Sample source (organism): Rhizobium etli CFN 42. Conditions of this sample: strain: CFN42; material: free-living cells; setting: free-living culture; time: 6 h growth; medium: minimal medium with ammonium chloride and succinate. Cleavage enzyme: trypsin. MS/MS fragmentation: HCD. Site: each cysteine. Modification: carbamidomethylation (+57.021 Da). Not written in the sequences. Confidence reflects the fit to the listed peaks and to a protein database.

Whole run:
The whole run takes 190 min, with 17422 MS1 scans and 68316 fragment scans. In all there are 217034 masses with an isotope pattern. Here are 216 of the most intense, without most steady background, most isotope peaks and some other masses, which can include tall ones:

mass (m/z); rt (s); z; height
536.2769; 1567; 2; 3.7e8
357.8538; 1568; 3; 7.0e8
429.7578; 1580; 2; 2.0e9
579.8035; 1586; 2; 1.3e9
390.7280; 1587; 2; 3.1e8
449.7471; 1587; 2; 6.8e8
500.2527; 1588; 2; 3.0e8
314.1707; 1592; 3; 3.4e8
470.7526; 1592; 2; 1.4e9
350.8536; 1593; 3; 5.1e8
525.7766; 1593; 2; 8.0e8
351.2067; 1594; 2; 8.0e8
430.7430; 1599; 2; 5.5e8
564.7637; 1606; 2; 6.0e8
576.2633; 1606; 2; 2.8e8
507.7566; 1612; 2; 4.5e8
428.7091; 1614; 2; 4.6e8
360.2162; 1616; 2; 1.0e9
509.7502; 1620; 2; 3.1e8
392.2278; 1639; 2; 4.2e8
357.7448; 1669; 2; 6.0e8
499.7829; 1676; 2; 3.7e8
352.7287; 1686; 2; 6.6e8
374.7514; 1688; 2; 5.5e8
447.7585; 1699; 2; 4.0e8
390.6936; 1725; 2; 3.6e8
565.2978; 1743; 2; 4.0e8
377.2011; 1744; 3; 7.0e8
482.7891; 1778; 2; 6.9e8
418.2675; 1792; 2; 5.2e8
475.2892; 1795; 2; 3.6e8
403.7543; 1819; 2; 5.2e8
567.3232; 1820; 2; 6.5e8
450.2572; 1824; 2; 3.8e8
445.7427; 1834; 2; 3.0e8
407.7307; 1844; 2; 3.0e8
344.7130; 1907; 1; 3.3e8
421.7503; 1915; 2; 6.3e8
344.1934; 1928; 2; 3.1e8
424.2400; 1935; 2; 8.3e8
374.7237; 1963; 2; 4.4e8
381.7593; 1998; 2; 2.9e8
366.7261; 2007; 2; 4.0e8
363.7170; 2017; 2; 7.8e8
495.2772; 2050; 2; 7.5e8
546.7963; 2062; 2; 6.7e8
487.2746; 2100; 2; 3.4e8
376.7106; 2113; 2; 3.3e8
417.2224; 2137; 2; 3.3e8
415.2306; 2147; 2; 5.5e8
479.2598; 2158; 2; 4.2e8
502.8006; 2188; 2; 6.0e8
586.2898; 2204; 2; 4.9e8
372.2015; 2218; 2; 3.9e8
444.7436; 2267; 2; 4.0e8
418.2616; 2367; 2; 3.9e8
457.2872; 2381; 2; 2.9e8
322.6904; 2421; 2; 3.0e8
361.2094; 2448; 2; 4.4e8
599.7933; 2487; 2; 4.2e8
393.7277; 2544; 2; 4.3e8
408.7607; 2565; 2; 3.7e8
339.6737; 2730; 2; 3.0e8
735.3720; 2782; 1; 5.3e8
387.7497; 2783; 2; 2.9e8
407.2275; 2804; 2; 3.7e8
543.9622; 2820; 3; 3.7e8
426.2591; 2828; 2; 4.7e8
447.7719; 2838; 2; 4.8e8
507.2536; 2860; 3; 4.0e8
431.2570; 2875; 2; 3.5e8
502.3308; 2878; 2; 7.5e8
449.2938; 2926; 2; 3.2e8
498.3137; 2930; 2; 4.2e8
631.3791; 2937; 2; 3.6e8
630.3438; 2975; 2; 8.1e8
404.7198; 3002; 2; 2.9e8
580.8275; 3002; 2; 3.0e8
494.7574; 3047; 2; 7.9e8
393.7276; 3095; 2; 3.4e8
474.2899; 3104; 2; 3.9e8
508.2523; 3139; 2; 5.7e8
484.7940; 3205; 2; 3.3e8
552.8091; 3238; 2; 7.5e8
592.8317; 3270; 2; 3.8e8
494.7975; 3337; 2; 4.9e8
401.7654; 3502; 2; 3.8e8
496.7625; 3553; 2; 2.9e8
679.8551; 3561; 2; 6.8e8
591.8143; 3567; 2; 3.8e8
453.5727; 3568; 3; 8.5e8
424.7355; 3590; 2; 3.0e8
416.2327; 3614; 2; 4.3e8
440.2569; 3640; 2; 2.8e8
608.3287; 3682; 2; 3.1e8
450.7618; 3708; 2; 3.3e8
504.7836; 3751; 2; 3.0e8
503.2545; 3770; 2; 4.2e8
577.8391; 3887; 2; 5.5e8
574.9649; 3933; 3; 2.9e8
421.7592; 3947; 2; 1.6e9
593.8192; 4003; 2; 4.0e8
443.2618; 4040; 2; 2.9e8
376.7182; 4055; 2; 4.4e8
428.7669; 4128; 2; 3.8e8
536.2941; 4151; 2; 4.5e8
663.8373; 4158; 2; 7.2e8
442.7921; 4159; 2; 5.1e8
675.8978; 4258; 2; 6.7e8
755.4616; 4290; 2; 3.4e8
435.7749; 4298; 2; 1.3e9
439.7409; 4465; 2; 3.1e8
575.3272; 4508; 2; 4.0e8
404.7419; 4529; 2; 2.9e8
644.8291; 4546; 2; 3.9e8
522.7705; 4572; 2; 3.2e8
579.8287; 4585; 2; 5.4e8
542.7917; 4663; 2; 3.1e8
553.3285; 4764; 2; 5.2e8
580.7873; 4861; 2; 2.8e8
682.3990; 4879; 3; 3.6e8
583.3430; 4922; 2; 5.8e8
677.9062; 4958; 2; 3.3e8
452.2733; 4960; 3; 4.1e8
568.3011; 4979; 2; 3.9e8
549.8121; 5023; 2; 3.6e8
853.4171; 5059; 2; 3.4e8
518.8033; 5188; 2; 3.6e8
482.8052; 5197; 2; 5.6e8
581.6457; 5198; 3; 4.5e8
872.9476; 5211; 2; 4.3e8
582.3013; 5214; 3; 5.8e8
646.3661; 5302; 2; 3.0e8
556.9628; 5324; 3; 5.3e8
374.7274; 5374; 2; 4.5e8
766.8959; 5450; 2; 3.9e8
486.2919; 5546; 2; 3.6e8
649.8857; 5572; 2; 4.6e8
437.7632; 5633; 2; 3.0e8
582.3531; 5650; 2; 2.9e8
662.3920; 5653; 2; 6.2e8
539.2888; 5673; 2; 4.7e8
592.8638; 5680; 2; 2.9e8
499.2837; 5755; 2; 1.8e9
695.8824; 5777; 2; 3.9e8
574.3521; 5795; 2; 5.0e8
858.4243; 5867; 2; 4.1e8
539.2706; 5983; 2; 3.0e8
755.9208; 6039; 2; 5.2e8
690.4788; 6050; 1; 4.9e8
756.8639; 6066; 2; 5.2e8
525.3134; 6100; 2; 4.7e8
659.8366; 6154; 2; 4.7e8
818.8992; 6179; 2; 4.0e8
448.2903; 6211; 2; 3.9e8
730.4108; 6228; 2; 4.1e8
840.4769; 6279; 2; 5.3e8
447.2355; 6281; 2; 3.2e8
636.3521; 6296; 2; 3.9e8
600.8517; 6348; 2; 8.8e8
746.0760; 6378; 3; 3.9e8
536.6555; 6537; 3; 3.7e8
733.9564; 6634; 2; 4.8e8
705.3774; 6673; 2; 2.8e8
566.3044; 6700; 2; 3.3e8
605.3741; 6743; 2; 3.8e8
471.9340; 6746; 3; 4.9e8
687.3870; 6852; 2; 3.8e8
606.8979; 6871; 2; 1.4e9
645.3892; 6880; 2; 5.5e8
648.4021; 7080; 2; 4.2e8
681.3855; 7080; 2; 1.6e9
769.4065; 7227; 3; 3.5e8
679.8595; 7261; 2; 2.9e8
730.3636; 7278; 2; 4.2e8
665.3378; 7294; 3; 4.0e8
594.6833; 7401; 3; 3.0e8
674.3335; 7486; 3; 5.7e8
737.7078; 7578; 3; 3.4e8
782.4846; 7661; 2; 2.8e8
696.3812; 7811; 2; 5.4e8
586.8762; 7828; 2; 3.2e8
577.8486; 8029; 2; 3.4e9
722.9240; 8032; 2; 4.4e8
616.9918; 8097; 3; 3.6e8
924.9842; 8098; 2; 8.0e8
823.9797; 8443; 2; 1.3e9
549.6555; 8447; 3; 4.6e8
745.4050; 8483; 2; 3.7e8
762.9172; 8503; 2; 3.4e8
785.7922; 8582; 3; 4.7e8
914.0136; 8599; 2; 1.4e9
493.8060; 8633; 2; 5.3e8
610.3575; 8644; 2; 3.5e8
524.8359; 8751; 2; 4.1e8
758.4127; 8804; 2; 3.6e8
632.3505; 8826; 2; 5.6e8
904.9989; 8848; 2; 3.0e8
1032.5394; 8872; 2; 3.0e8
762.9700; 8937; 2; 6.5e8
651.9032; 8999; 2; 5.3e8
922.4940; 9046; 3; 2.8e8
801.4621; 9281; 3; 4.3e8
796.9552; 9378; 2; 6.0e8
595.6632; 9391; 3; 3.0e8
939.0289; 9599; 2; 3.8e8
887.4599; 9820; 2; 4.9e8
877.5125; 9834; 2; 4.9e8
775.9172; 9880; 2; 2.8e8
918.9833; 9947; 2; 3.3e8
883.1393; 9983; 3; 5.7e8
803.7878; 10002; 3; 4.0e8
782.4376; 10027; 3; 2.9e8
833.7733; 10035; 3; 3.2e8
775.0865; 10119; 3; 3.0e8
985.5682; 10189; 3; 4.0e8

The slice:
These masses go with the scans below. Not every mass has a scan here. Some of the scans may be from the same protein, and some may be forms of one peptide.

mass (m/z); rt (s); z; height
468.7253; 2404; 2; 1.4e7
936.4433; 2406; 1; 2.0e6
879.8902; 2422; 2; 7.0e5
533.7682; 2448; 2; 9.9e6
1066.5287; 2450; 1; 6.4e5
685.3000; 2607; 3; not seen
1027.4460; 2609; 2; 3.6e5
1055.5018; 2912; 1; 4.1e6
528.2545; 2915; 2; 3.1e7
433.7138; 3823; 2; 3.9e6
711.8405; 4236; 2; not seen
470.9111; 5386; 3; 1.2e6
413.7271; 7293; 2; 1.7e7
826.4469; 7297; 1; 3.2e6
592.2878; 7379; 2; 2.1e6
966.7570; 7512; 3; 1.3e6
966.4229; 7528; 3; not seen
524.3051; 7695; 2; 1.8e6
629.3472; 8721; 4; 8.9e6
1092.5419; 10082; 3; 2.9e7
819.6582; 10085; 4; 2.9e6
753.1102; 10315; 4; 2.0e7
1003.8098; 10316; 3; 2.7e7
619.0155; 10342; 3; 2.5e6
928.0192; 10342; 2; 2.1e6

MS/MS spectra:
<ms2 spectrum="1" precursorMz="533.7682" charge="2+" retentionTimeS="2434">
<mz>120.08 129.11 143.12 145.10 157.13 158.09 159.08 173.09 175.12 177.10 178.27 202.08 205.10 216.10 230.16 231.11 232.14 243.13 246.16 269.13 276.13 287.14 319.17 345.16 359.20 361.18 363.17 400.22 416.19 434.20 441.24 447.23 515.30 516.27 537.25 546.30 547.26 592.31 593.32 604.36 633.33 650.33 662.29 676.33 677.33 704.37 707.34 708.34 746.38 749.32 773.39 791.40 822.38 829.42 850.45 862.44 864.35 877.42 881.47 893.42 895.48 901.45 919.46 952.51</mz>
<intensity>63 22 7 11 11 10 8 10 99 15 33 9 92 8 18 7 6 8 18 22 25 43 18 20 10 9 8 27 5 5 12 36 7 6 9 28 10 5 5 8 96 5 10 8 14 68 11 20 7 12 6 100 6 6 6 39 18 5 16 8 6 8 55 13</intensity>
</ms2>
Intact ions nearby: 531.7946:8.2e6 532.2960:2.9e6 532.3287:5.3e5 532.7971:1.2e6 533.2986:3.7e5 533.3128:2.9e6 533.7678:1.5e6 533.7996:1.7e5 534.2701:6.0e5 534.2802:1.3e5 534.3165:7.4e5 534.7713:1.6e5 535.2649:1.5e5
Candidate: FGASASVQSGR
Match probability: 99%
Protein: Hypothetical conserved protein (RHE_CH02285, Q2K7X1)
Ion assignments: imm(F) 120.08, y1-NH3 158.09, int. AS 159.08, y1 175.12, a2 177.10, b2 205.10, int. QS 216.10, y2 232.14, b3 276.13, int. GASA 287.14, y3 319.17, b4-H2O 345.16, b4 363.17, b5-H2O 416.19, b5 434.20, y4 447.23, y5 546.30, y6 633.33, y7 704.37, y8-H2O 773.39, y8 791.40, y9 862.44, y10-H2O 901.45, y10 919.46

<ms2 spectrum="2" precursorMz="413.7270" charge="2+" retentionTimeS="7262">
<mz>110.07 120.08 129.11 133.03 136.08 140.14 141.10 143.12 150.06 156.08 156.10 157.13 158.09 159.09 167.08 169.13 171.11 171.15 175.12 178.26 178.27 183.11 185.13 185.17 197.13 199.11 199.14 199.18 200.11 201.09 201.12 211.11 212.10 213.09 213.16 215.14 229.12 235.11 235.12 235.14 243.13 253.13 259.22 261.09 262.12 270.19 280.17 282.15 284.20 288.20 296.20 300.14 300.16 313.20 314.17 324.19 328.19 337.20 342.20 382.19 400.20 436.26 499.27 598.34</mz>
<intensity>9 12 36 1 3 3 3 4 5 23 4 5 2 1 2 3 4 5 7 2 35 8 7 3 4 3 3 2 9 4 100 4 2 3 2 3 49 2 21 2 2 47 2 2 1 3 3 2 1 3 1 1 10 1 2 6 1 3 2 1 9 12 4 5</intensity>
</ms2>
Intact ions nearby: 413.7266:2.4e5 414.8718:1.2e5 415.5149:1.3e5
Candidate: DIVVFPH
Match probability: 95%
Protein: Lon protease (lon, Q2K9U5)
Ion assignments: imm(H) 110.07, imm(F) 120.08, y1 156.08, int. VV-CO 171.15, int. IV-CO 185.17, int. VV 199.14, a2 201.12, b2-H2O 211.11, int. IV 213.16, b2 229.12, y2-H2O 235.12, y2 253.13, b3 328.19, y3-H2O 382.19, y3 400.20, y4 499.27, y5 598.34

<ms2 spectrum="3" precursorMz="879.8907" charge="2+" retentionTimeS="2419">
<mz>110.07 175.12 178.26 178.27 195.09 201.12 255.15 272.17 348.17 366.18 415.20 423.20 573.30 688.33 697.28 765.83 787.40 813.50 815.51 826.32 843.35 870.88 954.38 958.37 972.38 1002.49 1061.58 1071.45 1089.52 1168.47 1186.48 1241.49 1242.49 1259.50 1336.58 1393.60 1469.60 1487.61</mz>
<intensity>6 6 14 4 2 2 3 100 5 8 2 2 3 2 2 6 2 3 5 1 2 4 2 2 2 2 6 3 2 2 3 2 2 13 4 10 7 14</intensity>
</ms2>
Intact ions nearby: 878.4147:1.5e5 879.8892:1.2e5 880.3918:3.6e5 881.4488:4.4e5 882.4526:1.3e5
Candidate: EVHGSCSSQVDSVDPR
Match probability: 99%
Protein: PF03932 family protein CutC (cutC, Q2KCX7)
Ion assignments: imm(H) 110.07, y1 175.12, int. HG 195.09, a2 201.12, y2-NH3 255.15, y2 272.17, b3-H2O 348.17, b3 366.18, b4 423.20, y5 573.30, y6 688.33, y14(2+) 765.83, y7 787.40, b8-H2O 826.32, parent-H2O(2+) 870.88, b9-H2O 954.38, b9 972.38, y9 1002.49, b10 1071.45, y10 1089.52, b11-H2O 1168.47, b11 1186.48, y12 1336.58, y13 1393.60, b14-H2O 1469.60, b14 1487.61

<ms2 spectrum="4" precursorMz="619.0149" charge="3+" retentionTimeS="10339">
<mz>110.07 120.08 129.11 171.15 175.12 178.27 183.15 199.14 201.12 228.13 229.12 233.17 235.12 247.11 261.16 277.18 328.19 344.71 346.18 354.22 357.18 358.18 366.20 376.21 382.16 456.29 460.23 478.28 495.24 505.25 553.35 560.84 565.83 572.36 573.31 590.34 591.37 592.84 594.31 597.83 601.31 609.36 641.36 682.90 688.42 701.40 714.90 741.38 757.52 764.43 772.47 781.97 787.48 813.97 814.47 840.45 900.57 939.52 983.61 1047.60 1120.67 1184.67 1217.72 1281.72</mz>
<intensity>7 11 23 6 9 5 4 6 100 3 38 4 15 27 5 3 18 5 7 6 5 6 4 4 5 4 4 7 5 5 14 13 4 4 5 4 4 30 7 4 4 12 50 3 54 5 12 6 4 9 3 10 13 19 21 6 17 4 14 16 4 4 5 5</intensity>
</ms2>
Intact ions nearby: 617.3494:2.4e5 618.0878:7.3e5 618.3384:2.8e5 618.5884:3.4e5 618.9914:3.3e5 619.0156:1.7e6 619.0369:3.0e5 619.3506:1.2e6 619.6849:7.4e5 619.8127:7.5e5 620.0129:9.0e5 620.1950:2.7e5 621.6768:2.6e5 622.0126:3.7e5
Against scan 2, this peptide measures about 1028.58 Da heavier. Shared peaks include scan 2's b2 and b3. Moved by the same mass: scan 2's y1 to 1184.67 (y10 here), y2 to 1281.72 (y11 here).
Candidate: DIVVFPHM[+15.9949]IVPLFVGR
Match probability: 99%
Protein: Lon protease (lon, Q2K9U5)
Ion assignments: imm(H) 110.07, imm(F) 120.08, int. VV-CO 171.15, y1 175.12, int. VV 199.14, a2 201.12, b2 229.12, int. LF-CO 233.17, int. PH 235.12, int. LF 261.16, b3 328.19, y6(2+) 344.71, int. PHM[+15.9949] 382.16, y4 478.28, int. PHM[+15.9949]I 495.24, y10-CH4SO(2+) 560.84, y5 591.37, y10(2+) 592.84, int. PHM[+15.9949]IV 594.31, y11-CH4SO(2+) 609.36, y11(2+) 641.36, y12-CH4SO(2+) 682.90, y6 688.42, y12(2+) 714.90, y13(2+) 764.43, y14-CH4SO(2+) 781.97, y7 787.48, y14(2+) 813.97, y14(2+)+i 814.47, y8 900.57, y9-CH4SO 983.61, y9 1047.60, y10-CH4SO 1120.67, y10 1184.67, y11-CH4SO 1217.72, y11 1281.72

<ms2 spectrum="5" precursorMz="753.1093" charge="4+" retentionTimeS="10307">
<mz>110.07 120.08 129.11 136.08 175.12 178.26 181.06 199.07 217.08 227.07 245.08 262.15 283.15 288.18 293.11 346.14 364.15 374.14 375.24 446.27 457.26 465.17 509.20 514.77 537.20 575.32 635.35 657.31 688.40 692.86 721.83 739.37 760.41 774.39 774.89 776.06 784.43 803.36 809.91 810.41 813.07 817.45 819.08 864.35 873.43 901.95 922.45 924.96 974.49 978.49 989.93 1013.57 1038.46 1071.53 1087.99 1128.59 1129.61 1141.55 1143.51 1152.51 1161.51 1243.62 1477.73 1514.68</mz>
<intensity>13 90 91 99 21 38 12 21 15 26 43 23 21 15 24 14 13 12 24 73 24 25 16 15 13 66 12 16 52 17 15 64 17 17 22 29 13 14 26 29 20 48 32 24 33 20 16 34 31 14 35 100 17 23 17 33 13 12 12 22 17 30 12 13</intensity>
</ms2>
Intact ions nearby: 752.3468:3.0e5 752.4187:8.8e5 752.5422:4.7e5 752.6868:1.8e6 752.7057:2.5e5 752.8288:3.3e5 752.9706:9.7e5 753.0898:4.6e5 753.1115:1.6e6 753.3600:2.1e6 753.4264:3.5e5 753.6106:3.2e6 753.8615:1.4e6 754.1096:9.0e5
Candidate: EDFYEALGHVLEEPHDDPVELEALSR
Match probability: 99%
Protein: Lon protease (lon, Q2K9U5)
Ion assignments: imm(H) 110.07, imm(F) 120.08, imm(Y) 136.08, y1 175.12, a2 217.08, b2-H2O 227.07, b2 245.08, y2 262.15, int. YE 293.11, a3 364.15, b3-H2O 374.14, y3 375.24, y4 446.27, int. PHDD 465.17, b4-H2O 537.20, y5 575.32, y6 688.40, y13(2+) 739.37, y21(3+) 776.06, y7 817.45, y22(3+) 819.08, y23(3+) 873.43, y24(3+) 922.45, y16(2+) 924.96, y17(2+) 974.49, b17-H2O(2+) 989.93, y9 1013.57, b18-H2O(2+) 1038.46, y19(2+) 1071.53, b19-H2O(2+) 1087.99, y10 1128.59, b10-H2O 1143.51, b20-H2O(2+) 1152.51, y11 1243.62, y13 1477.73, b13-H2O 1514.68

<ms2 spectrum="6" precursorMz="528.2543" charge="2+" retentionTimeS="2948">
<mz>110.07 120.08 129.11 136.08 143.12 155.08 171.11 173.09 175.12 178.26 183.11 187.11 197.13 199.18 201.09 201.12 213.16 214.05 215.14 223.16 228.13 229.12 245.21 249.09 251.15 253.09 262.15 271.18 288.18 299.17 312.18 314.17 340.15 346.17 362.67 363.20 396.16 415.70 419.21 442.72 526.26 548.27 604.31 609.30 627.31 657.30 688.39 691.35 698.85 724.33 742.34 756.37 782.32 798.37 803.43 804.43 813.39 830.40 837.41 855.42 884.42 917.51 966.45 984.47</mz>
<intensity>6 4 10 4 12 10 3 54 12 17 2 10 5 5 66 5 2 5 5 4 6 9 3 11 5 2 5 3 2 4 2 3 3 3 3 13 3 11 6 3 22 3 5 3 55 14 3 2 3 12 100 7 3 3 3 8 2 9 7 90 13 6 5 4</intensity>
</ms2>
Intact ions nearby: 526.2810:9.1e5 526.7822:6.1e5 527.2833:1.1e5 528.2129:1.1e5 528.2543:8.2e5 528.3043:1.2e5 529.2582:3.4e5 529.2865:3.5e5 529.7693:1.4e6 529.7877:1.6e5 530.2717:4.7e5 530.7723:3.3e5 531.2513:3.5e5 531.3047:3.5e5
Candidate: AEIDTYTSR
Match probability: 99%
Protein: Lon protease (lon, Q2K9U5)
Ion assignments: imm(Y) 136.08, a2 173.09, y1 175.12, b2 201.09, int. ID-CO 201.12, int. ID 229.12, y2 262.15, b3 314.17, y3-NH3 346.17, y6-H2O(2+) 362.67, y3 363.20, y7-H2O(2+) 419.21, y4 526.26, y5-H2O 609.30, y5 627.31, y6-H2O 724.33, y6 742.34, y7-H2O 837.41, y7 855.42, y8-H2O 966.45, y8 984.47

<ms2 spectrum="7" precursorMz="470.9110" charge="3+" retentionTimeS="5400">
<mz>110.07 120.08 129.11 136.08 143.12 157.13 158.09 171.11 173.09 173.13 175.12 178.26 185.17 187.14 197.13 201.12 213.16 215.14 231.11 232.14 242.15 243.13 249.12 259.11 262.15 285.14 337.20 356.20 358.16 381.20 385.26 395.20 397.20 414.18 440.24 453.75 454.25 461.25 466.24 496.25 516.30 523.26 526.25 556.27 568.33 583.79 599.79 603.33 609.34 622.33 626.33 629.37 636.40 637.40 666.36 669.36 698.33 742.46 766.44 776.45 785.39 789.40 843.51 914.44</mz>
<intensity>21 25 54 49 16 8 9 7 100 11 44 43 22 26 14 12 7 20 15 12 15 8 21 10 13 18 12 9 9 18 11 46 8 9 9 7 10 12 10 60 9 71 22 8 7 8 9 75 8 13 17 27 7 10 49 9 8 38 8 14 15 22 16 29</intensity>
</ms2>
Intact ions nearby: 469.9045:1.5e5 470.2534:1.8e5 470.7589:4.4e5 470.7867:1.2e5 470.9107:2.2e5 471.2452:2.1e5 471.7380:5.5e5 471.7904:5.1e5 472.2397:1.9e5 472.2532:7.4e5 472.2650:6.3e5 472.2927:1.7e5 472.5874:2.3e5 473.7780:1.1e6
Candidate: VLFHEYVGAGYR
Match probability: 99%
Protein: Hypothetical conserved protein (RHE_CH02285, Q2K7X1)
Ion assignments: imm(H) 110.07, imm(F) 120.08, imm(Y) 136.08, y1-NH3 158.09, y1 175.12, a2 185.17, b2 213.16, y3 395.20, int. FHE 414.18, y4 466.24, y5 523.26, y9(2+) 526.25, y10(2+) 599.79, y6 622.33, b5 626.33, y7 785.39, b6 789.40, y8 914.44

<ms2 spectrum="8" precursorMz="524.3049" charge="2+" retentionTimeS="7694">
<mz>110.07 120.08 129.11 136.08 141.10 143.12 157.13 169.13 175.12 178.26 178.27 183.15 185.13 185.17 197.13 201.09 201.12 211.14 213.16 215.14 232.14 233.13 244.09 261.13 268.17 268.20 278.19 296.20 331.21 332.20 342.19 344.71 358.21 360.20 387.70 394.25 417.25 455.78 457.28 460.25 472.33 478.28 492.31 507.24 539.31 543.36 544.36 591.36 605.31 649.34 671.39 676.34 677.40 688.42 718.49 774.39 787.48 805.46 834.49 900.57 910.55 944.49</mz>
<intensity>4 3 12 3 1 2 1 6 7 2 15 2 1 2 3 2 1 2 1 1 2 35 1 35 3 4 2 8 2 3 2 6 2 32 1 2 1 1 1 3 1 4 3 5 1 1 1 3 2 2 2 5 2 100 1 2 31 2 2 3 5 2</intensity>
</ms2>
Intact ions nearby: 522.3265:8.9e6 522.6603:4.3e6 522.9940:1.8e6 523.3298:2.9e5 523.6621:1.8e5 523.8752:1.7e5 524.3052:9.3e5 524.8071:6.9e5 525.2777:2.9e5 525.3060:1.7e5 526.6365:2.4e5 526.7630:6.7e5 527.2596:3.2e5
Relative to scan 4, the neutral mass is about 807.43 Da lighter. Recurring here: that scan's y1, y4, y5, y6, y6(2+), y7 and y8.
Candidate: M[+15.9949]IVPLFVGR
Match probability: 99%
Protein: Lon protease (lon, Q2K9U5)
Ion assignments: imm(F) 120.08, y1 175.12, int. PL-CO 183.15, int. IV-CO 185.17, b2-CH4SO 197.13, int. PL 211.14, int. IV 213.16, y2 232.14, a2 233.13, b2 261.13, b3-CH4SO 296.20, y3 331.21, a3 332.20, b3-H2O 342.19, y6(2+) 344.71, int. PLF 358.21, b3 360.20, y7(2+) 394.25, int. VPLF 457.28, y4 478.28, parent-CH4SO(2+) 492.31, y5 591.36, y6-NH3 671.39, y6 688.42, y7 787.48, y8 900.57

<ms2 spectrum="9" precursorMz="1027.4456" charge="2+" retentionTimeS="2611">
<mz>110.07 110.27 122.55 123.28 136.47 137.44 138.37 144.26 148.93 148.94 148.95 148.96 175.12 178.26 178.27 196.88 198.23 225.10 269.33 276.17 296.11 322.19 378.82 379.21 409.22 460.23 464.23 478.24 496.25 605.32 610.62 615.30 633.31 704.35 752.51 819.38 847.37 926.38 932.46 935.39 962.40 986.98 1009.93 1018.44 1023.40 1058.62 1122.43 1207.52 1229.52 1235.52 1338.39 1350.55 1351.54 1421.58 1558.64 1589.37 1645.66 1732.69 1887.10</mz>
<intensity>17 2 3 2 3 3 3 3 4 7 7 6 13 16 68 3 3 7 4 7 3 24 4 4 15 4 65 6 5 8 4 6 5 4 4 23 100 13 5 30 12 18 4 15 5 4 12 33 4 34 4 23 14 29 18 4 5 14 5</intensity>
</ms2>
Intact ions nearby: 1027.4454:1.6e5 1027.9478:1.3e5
Candidate: IAHSSHADLCDGPNDGMTR
Match probability: 99%
Protein: Hypothetical conserved protein (RHE_CH02285, Q2K7X1)
Ion assignments: imm(H) 110.07, y1 175.12, int. HS 225.10, y2 276.17, b3 322.19, b4 409.22, y4 464.23, b5-H2O 478.24, b5 496.25, a6 605.32, b6-H2O 615.30, b6 633.31, b7 704.35, b8 819.38, y8 847.37, y17-H2O(2+) 926.38, b9 932.46, y17(2+) 935.39, y9 962.40, parent-H2O(2+) 1018.44, y10 1122.43, b11 1207.52, y11 1235.52, y12 1350.55, y13 1421.58, y14 1558.64, y15 1645.66, y16 1732.69

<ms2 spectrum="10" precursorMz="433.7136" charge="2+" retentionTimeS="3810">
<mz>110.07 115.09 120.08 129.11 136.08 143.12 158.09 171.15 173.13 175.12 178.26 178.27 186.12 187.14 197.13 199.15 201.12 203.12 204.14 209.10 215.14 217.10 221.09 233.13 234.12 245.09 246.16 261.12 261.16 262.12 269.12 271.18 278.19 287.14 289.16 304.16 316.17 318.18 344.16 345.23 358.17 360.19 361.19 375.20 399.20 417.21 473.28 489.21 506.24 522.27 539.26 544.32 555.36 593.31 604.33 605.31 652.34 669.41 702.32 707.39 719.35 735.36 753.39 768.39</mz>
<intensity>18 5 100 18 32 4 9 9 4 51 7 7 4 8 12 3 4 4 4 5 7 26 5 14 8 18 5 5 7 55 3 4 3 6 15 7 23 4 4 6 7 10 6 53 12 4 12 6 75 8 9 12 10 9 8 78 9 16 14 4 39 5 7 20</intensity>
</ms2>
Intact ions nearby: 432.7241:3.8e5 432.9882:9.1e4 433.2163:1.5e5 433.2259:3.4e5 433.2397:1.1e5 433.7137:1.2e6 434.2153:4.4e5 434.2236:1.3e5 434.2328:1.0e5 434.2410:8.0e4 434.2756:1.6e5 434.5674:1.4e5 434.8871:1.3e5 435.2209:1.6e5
Candidate: FNVMAER
Match probability: 99%
Protein: CDP-diacylglycerol--serine O-phosphatidyltransferase (pssA1, Q2KAC3)
Ion assignments: imm(F) 120.08, y1-NH3 158.09, y1 175.12, a2 234.12, b2-NH3 245.09, b2 262.12, y2-NH3 287.14, y2 304.16, b3-NH3 344.16, y3-NH3 358.17, b3 361.19, y3 375.20, y4-NH3 489.21, y4 506.24, y5 605.31, y6-NH3 702.32, y6 719.35

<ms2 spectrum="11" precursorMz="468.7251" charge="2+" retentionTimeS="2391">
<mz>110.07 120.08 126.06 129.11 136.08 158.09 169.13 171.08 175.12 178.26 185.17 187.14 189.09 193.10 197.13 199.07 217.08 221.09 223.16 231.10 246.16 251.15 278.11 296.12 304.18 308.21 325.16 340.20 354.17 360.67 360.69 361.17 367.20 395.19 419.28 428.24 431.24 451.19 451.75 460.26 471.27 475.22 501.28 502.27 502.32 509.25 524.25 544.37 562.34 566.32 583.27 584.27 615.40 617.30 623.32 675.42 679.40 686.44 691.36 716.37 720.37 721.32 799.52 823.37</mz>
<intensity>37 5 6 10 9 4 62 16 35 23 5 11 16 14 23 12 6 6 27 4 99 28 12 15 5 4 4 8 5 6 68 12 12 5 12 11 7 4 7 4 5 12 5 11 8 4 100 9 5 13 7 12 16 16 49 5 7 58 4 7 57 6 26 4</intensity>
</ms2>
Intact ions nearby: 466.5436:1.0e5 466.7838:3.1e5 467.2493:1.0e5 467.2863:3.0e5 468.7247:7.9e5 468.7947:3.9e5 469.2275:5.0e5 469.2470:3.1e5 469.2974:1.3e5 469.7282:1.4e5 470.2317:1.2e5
Candidate: ESPVYDAR
Match probability: 90%
Protein: Hypothetical conserved protein (RHE_CH00546, Q2KCS2)
Ion assignments: imm(Y) 136.08, y1-NH3 158.09, int. PV-CO 169.13, y1 175.12, a2 189.09, int. PV 197.13, b2-H2O 199.07, b2 217.08, y2 246.16, b3-H2O 296.12, y6(2+) 360.69, b4-H2O 395.19, int. PVYD 475.22, y4 524.25, y5 623.32, y6 720.37

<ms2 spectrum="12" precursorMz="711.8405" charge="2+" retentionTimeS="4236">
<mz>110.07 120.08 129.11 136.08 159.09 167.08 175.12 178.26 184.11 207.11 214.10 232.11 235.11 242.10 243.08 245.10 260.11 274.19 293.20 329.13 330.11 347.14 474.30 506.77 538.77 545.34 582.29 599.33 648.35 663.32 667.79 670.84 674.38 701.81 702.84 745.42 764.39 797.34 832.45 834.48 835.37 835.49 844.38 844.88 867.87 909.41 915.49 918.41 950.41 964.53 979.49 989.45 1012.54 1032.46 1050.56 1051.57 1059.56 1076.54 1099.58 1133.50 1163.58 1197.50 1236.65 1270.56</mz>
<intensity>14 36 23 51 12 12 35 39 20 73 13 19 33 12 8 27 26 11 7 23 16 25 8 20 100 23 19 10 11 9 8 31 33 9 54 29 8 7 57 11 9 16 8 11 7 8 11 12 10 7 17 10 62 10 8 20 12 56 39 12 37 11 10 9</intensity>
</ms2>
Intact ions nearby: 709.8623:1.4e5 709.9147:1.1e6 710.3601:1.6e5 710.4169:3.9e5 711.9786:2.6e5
Candidate: QMSPM[+15.9949]SAEATVVR
Match probability: 99%
Protein: Lon protease (lon, Q2K9U5)
Ion assignments: y1 175.12, a2 232.11, b2-H2O 242.10, b2-NH3 243.08, int. PM[+15.9949] 245.10, b2 260.11, y2 274.19, b3-H2O 329.13, b3-NH3 330.11, b3 347.14, y4 474.30, y10-CH4SO(2+) 506.77, y10(2+) 538.77, y5 545.34, y11(2+) 582.29, y6 674.38, parent-H2O(2+) 702.84, y7 745.42, y8 832.45, y9-CH4SO 915.49, y9 979.49, y10-CH4SO 1012.54, y10 1076.54, y11-CH4SO 1099.58, y11 1163.58

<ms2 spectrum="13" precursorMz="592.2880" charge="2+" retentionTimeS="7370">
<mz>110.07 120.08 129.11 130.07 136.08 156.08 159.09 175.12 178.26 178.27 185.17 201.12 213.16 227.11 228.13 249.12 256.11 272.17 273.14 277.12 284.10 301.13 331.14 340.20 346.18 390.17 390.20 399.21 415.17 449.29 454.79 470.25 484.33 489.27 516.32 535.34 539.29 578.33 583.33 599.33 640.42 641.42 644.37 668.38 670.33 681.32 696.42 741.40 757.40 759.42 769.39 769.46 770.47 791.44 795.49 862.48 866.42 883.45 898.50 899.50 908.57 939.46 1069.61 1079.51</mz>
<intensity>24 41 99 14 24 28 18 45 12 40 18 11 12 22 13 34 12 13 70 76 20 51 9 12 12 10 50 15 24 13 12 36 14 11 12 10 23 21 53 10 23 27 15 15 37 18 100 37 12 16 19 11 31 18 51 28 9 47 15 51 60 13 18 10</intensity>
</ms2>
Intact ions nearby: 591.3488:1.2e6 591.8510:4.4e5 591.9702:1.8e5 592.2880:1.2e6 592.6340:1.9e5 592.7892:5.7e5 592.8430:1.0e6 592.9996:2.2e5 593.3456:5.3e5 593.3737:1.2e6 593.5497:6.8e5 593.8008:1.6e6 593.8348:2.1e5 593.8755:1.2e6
Candidate: NWNVMAQIAH
Match probability: 99%
Protein: Hypothetical conserved protein (RHE_CH02285, Q2K7X1)
Ion assignments: imm(H) 110.07, y1 156.08, imm(W) 159.09, y2 227.11, a2 273.14, b2-NH3 284.10, b2 301.13, int. MAQ 331.14, y3 340.20, b3 415.17, y5 539.29, y6 670.33, y8-NH3 866.42, y8 883.45

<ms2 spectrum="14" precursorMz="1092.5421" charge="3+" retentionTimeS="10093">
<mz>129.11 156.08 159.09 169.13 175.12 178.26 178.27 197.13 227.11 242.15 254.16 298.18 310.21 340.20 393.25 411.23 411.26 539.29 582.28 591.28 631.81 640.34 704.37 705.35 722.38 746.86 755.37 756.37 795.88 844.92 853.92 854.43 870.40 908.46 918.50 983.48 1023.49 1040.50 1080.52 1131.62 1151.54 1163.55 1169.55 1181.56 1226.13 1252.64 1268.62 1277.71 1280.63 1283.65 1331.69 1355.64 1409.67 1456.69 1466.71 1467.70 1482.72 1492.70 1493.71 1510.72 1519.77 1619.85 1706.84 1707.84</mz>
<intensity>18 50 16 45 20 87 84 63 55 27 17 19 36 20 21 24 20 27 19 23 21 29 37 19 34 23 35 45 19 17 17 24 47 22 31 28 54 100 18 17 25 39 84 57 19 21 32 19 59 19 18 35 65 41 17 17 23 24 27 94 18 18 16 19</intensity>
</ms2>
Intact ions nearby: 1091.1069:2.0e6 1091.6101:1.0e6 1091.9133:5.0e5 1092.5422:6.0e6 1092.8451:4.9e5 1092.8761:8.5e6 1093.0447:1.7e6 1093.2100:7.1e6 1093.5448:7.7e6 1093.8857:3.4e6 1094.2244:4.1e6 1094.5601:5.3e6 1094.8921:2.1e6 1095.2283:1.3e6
Candidate: RPEPIEWDGTVETPVITSVEGLDDTGAAIAH
Match probability: 99%
Protein: Lon protease (lon, Q2K9U5)
Ion assignments: y1 156.08, imm(W) 159.09, int. PV-CO 169.13, int. PV 197.13, y2 227.11, b2 254.16, int. TPV 298.18, int. PVI 310.21, y3 340.20, y4 411.23, int. TPVI 411.26, y6 539.29, b10-H2O(2+) 582.28, b10(2+) 591.28, b11-H2O(2+) 631.81, y7 640.34, b6-H2O 704.37, b6 722.38, b13-H2O(2+) 746.86, y8 755.37, b14-NH3(2+) 795.88, b15-H2O(2+) 844.92, b15(2+) 853.92, b15(2+)+i 854.43, y9 870.40, b7 908.46, y10 983.48, b8 1023.49, y11 1040.50, b9 1080.52, y12-H2O 1151.54, b10-H2O 1163.55, y12 1169.55, b10 1181.56, a11 1252.64, y13 1268.62, b11 1280.63, y14 1355.64, b12 1409.67, y15 1456.69, a13 1482.72, b13-H2O 1492.70, b13-H2O+i 1493.71, b13 1510.72, b15 1706.84, b15+i 1707.84

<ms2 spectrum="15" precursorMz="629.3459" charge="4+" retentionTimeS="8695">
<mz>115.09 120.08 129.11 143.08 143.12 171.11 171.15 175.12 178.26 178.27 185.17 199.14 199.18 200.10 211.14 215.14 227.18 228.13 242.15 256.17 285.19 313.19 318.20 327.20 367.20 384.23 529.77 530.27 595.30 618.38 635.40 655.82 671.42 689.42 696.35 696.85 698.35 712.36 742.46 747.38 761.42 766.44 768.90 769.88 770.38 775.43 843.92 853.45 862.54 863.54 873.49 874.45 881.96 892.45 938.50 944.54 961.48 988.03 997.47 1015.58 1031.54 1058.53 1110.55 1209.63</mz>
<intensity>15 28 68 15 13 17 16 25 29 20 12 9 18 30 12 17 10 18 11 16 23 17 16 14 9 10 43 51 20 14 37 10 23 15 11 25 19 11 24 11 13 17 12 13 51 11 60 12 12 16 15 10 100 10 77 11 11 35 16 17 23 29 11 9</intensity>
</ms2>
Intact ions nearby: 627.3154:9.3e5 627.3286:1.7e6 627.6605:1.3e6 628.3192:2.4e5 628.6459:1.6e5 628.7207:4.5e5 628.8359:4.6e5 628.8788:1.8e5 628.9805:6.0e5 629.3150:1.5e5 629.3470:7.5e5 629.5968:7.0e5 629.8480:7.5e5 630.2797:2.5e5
Candidate: AAGLAGVVIGANRPDGTLDMPLIHR
Match probability: 90%
Protein: PF03932 family protein CutC (cutC, Q2KCX7)
Ion assignments: a2 115.09, b2 143.08, y1 175.12, b3 200.10, int. AGV 228.13, int. AGL 242.15, int. GVV 256.17, a4 285.19, b4 313.19, y5(2+) 318.20, int. AGVV 327.20, b5 384.23, y5-NH3 618.38, y5 635.40, y6 766.44, y15(2+) 853.45, y16(2+) 881.96, y17(2+) 938.50, y18(2+) 988.03

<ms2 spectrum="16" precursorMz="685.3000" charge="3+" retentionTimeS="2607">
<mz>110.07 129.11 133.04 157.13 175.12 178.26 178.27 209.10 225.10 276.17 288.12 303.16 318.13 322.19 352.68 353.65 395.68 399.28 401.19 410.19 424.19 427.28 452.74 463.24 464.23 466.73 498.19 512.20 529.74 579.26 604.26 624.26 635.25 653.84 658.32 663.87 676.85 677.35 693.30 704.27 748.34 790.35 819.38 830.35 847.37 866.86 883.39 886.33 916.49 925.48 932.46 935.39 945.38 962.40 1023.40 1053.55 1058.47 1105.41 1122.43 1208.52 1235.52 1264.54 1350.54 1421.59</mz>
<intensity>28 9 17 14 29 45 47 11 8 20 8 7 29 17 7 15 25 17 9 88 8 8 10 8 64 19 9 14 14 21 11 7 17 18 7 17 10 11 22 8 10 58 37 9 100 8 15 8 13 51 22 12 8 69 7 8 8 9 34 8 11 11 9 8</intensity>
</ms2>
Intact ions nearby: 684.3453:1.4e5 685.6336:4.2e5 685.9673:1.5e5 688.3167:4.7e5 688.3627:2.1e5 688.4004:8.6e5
Same neutral mass as scan 9, at another charge and at about the same time. Shared peaks include scan 9's y4, y8, y9, y10, y11, y12, y13 and y17(2+).
Candidate: IAHSSHADLCDGPNDGMTR
Match probability: 99%
Protein: Hypothetical conserved protein (RHE_CH02285, Q2K7X1)
Ion assignments: imm(H) 110.07, imm(C(cam)) 133.04, a2 157.13, y1 175.12, int. AH 209.10, int. HS 225.10, y2 276.17, b3 322.19, b7(2+) 352.68, y7(2+) 395.68, b8-H2O(2+) 401.19, b8(2+) 410.19, y8(2+) 424.19, y4 464.23, b9(2+) 466.73, y5 579.26, b11(2+) 604.26, y6 693.30, y7 790.35, b8 819.38, y8-NH3 830.35, y8 847.37, y16(2+) 866.86, b9 932.46, y17(2+) 935.39, y9-NH3 945.38, y9 962.40, y10-NH3 1105.41, y10 1122.43, y11 1235.52, b12 1264.54, y12 1350.54, y13 1421.59

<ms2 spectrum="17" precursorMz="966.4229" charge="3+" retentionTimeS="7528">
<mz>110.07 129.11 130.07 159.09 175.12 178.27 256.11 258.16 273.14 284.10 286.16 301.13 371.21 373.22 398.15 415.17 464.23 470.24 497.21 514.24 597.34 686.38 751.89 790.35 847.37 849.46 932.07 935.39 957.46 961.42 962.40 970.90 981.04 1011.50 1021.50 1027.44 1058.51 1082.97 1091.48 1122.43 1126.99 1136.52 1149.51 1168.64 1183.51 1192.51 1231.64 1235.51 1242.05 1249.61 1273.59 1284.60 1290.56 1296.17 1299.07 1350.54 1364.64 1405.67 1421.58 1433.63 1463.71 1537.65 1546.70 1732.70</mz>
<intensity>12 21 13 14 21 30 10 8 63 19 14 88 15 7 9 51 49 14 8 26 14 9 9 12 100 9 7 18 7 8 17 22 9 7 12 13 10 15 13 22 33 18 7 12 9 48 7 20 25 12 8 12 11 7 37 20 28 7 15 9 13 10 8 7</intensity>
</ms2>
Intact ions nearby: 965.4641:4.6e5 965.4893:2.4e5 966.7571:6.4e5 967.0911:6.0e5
Relative to scan 16, this peptide measures about 843.37 Da heavier. Recurring here: scan 16's y7, y8, y9, y10, y11, y12, y13 and y17(2+).
Candidate: NWNVMAQIAHSSHADLCDGPNDGMTR
Match probability: 99%
Protein: Hypothetical conserved protein (RHE_CH02285, Q2K7X1)
Ion assignments: imm(H) 110.07, imm(W) 159.09, y1 175.12, a2 273.14, b2-NH3 284.10, b2 301.13, b3-NH3 398.15, b3 415.17, y4 464.23, b4-NH3 497.21, b4 514.24, y7 790.35, y8 847.37, y17(2+) 935.39, b8 957.46, y9 962.40, y18(2+) 970.90, y19(2+) 1027.44, y20-NH3(2+) 1082.97, y20(2+) 1091.48, y10 1122.43, y21(2+) 1126.99, y22-H2O(2+) 1183.51, y22(2+) 1192.51, y11 1235.51, y23(2+) 1242.05, y24-NH3(2+) 1290.56, y24(2+) 1299.07, y12 1350.54, y13 1421.58, y16 1732.70

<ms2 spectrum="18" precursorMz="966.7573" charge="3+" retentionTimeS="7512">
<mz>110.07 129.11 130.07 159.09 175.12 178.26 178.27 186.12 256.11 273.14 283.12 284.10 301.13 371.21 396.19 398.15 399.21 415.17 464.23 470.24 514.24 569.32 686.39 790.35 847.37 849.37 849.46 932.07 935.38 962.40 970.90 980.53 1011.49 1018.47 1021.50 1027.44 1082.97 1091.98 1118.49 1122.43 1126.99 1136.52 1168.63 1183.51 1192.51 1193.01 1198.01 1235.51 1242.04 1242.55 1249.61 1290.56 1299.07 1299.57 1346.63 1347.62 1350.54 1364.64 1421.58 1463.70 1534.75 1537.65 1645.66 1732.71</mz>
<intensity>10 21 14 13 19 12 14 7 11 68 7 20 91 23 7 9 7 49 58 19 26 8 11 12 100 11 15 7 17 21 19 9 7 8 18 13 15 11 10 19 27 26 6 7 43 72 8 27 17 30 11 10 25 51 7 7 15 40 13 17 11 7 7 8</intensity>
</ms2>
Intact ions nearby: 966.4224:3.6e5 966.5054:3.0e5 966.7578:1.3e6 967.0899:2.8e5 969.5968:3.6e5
Candidate: NWNVMAQIAHSSHADLCDGPNDGMTR via the M+1 peak
Match probability: 99%
Protein: Hypothetical conserved protein (RHE_CH02285, Q2K7X1)
Ion assignments: imm(H) 110.07, imm(W) 159.09, y1 175.12, a2 273.14, b2-H2O 283.12, b2-NH3 284.10, b2 301.13, b3-NH3 398.15, b3 415.17, y4 464.23, b4 514.24, y7 790.35, y8 847.37, y17(2+) 935.38, y9 962.40, y18(2+) 970.90, y19(2+) 1027.44, y20-NH3(2+) 1082.97, y10 1122.43, y21(2+) 1126.99, y22-H2O(2+) 1183.51, y22(2+) 1192.51, y22(2+)+i 1193.01, y11 1235.51, y23(2+) 1242.04, y23(2+)+i 1242.55, y24-NH3(2+) 1290.56, y24(2+) 1299.07, y24(2+)+i 1299.57, y12 1350.54, y13 1421.58, y15 1645.66, y16 1732.71

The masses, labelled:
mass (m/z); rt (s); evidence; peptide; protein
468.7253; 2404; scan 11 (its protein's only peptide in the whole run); ESPVYDAR; Hypothetical conserved protein (Q2KCS2) (rests on one peptide)
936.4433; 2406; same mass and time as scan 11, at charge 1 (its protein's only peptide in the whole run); ESPVYDAR; Hypothetical conserved protein (Q2KCS2) (rests on one peptide)
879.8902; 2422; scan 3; EVHGSCSSQVDSVDPR; cutC
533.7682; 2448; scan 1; FGASASVQSGR; Hypothetical conserved protein (Q2K7X1)
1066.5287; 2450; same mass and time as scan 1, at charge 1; FGASASVQSGR; Hypothetical conserved protein (Q2K7X1)
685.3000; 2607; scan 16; IAHSSHADLCDGPNDGMTR; Hypothetical conserved protein (Q2K7X1)
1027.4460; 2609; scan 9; IAHSSHADLCDGPNDGMTR; Hypothetical conserved protein (Q2K7X1)
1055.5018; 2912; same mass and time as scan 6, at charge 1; AEIDTYTSR; lon
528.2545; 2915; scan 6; AEIDTYTSR; lon
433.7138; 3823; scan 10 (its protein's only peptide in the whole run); FNVMAER; pssA1 (rests on one peptide)
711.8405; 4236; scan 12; QMSPM[+15.9949]SAEATVVR; lon
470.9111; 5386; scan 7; VLFHEYVGAGYR; Hypothetical conserved protein (Q2K7X1)
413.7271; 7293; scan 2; DIVVFPH; lon
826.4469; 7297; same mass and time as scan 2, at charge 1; DIVVFPH; lon
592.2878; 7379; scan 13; NWNVMAQIAH; Hypothetical conserved protein (Q2K7X1)
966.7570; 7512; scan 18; NWNVMAQIAHSSHADLCDGPNDGMTR via the M+1 peak; Hypothetical conserved protein (Q2K7X1)
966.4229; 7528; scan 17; NWNVMAQIAHSSHADLCDGPNDGMTR; Hypothetical conserved protein (Q2K7X1)
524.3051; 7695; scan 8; M[+15.9949]IVPLFVGR; lon
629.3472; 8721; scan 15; AAGLAGVVIGANRPDGTLDMPLIHR; cutC
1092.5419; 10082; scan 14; RPEPIEWDGTVETPVITSVEGLDDTGAAIAH; lon
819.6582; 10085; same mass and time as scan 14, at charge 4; RPEPIEWDGTVETPVITSVEGLDDTGAAIAH; lon
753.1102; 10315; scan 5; EDFYEALGHVLEEPHDDPVELEALSR; lon
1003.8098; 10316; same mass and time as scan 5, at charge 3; EDFYEALGHVLEEPHDDPVELEALSR; lon
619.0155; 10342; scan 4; DIVVFPHM[+15.9949]IVPLFVGR; lon
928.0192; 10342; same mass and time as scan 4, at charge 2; DIVVFPHM[+15.9949]IVPLFVGR; lon

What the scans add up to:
- Scans 1, 7, 9, 13, 16, 17 and 18: 5 peptides of Hypothetical conserved protein (RHE_CH02285, Q2K7X1). These scans cover residues 42-52, 143-154 and 158-183 of its 192 residues.
- Scans 2, 4, 5, 6, 8, 12 and 14: 7 peptides of Lon protease (lon, Q2K9U5). These scans cover residues 20-35, 100-134, 282-294 and 775-805 of its 805 residues.
- Scans 3 and 15: 2 peptides of PF03932 family protein CutC (cutC, Q2KCX7). These scans cover residues 84-108 and 196-211 of its 241 residues.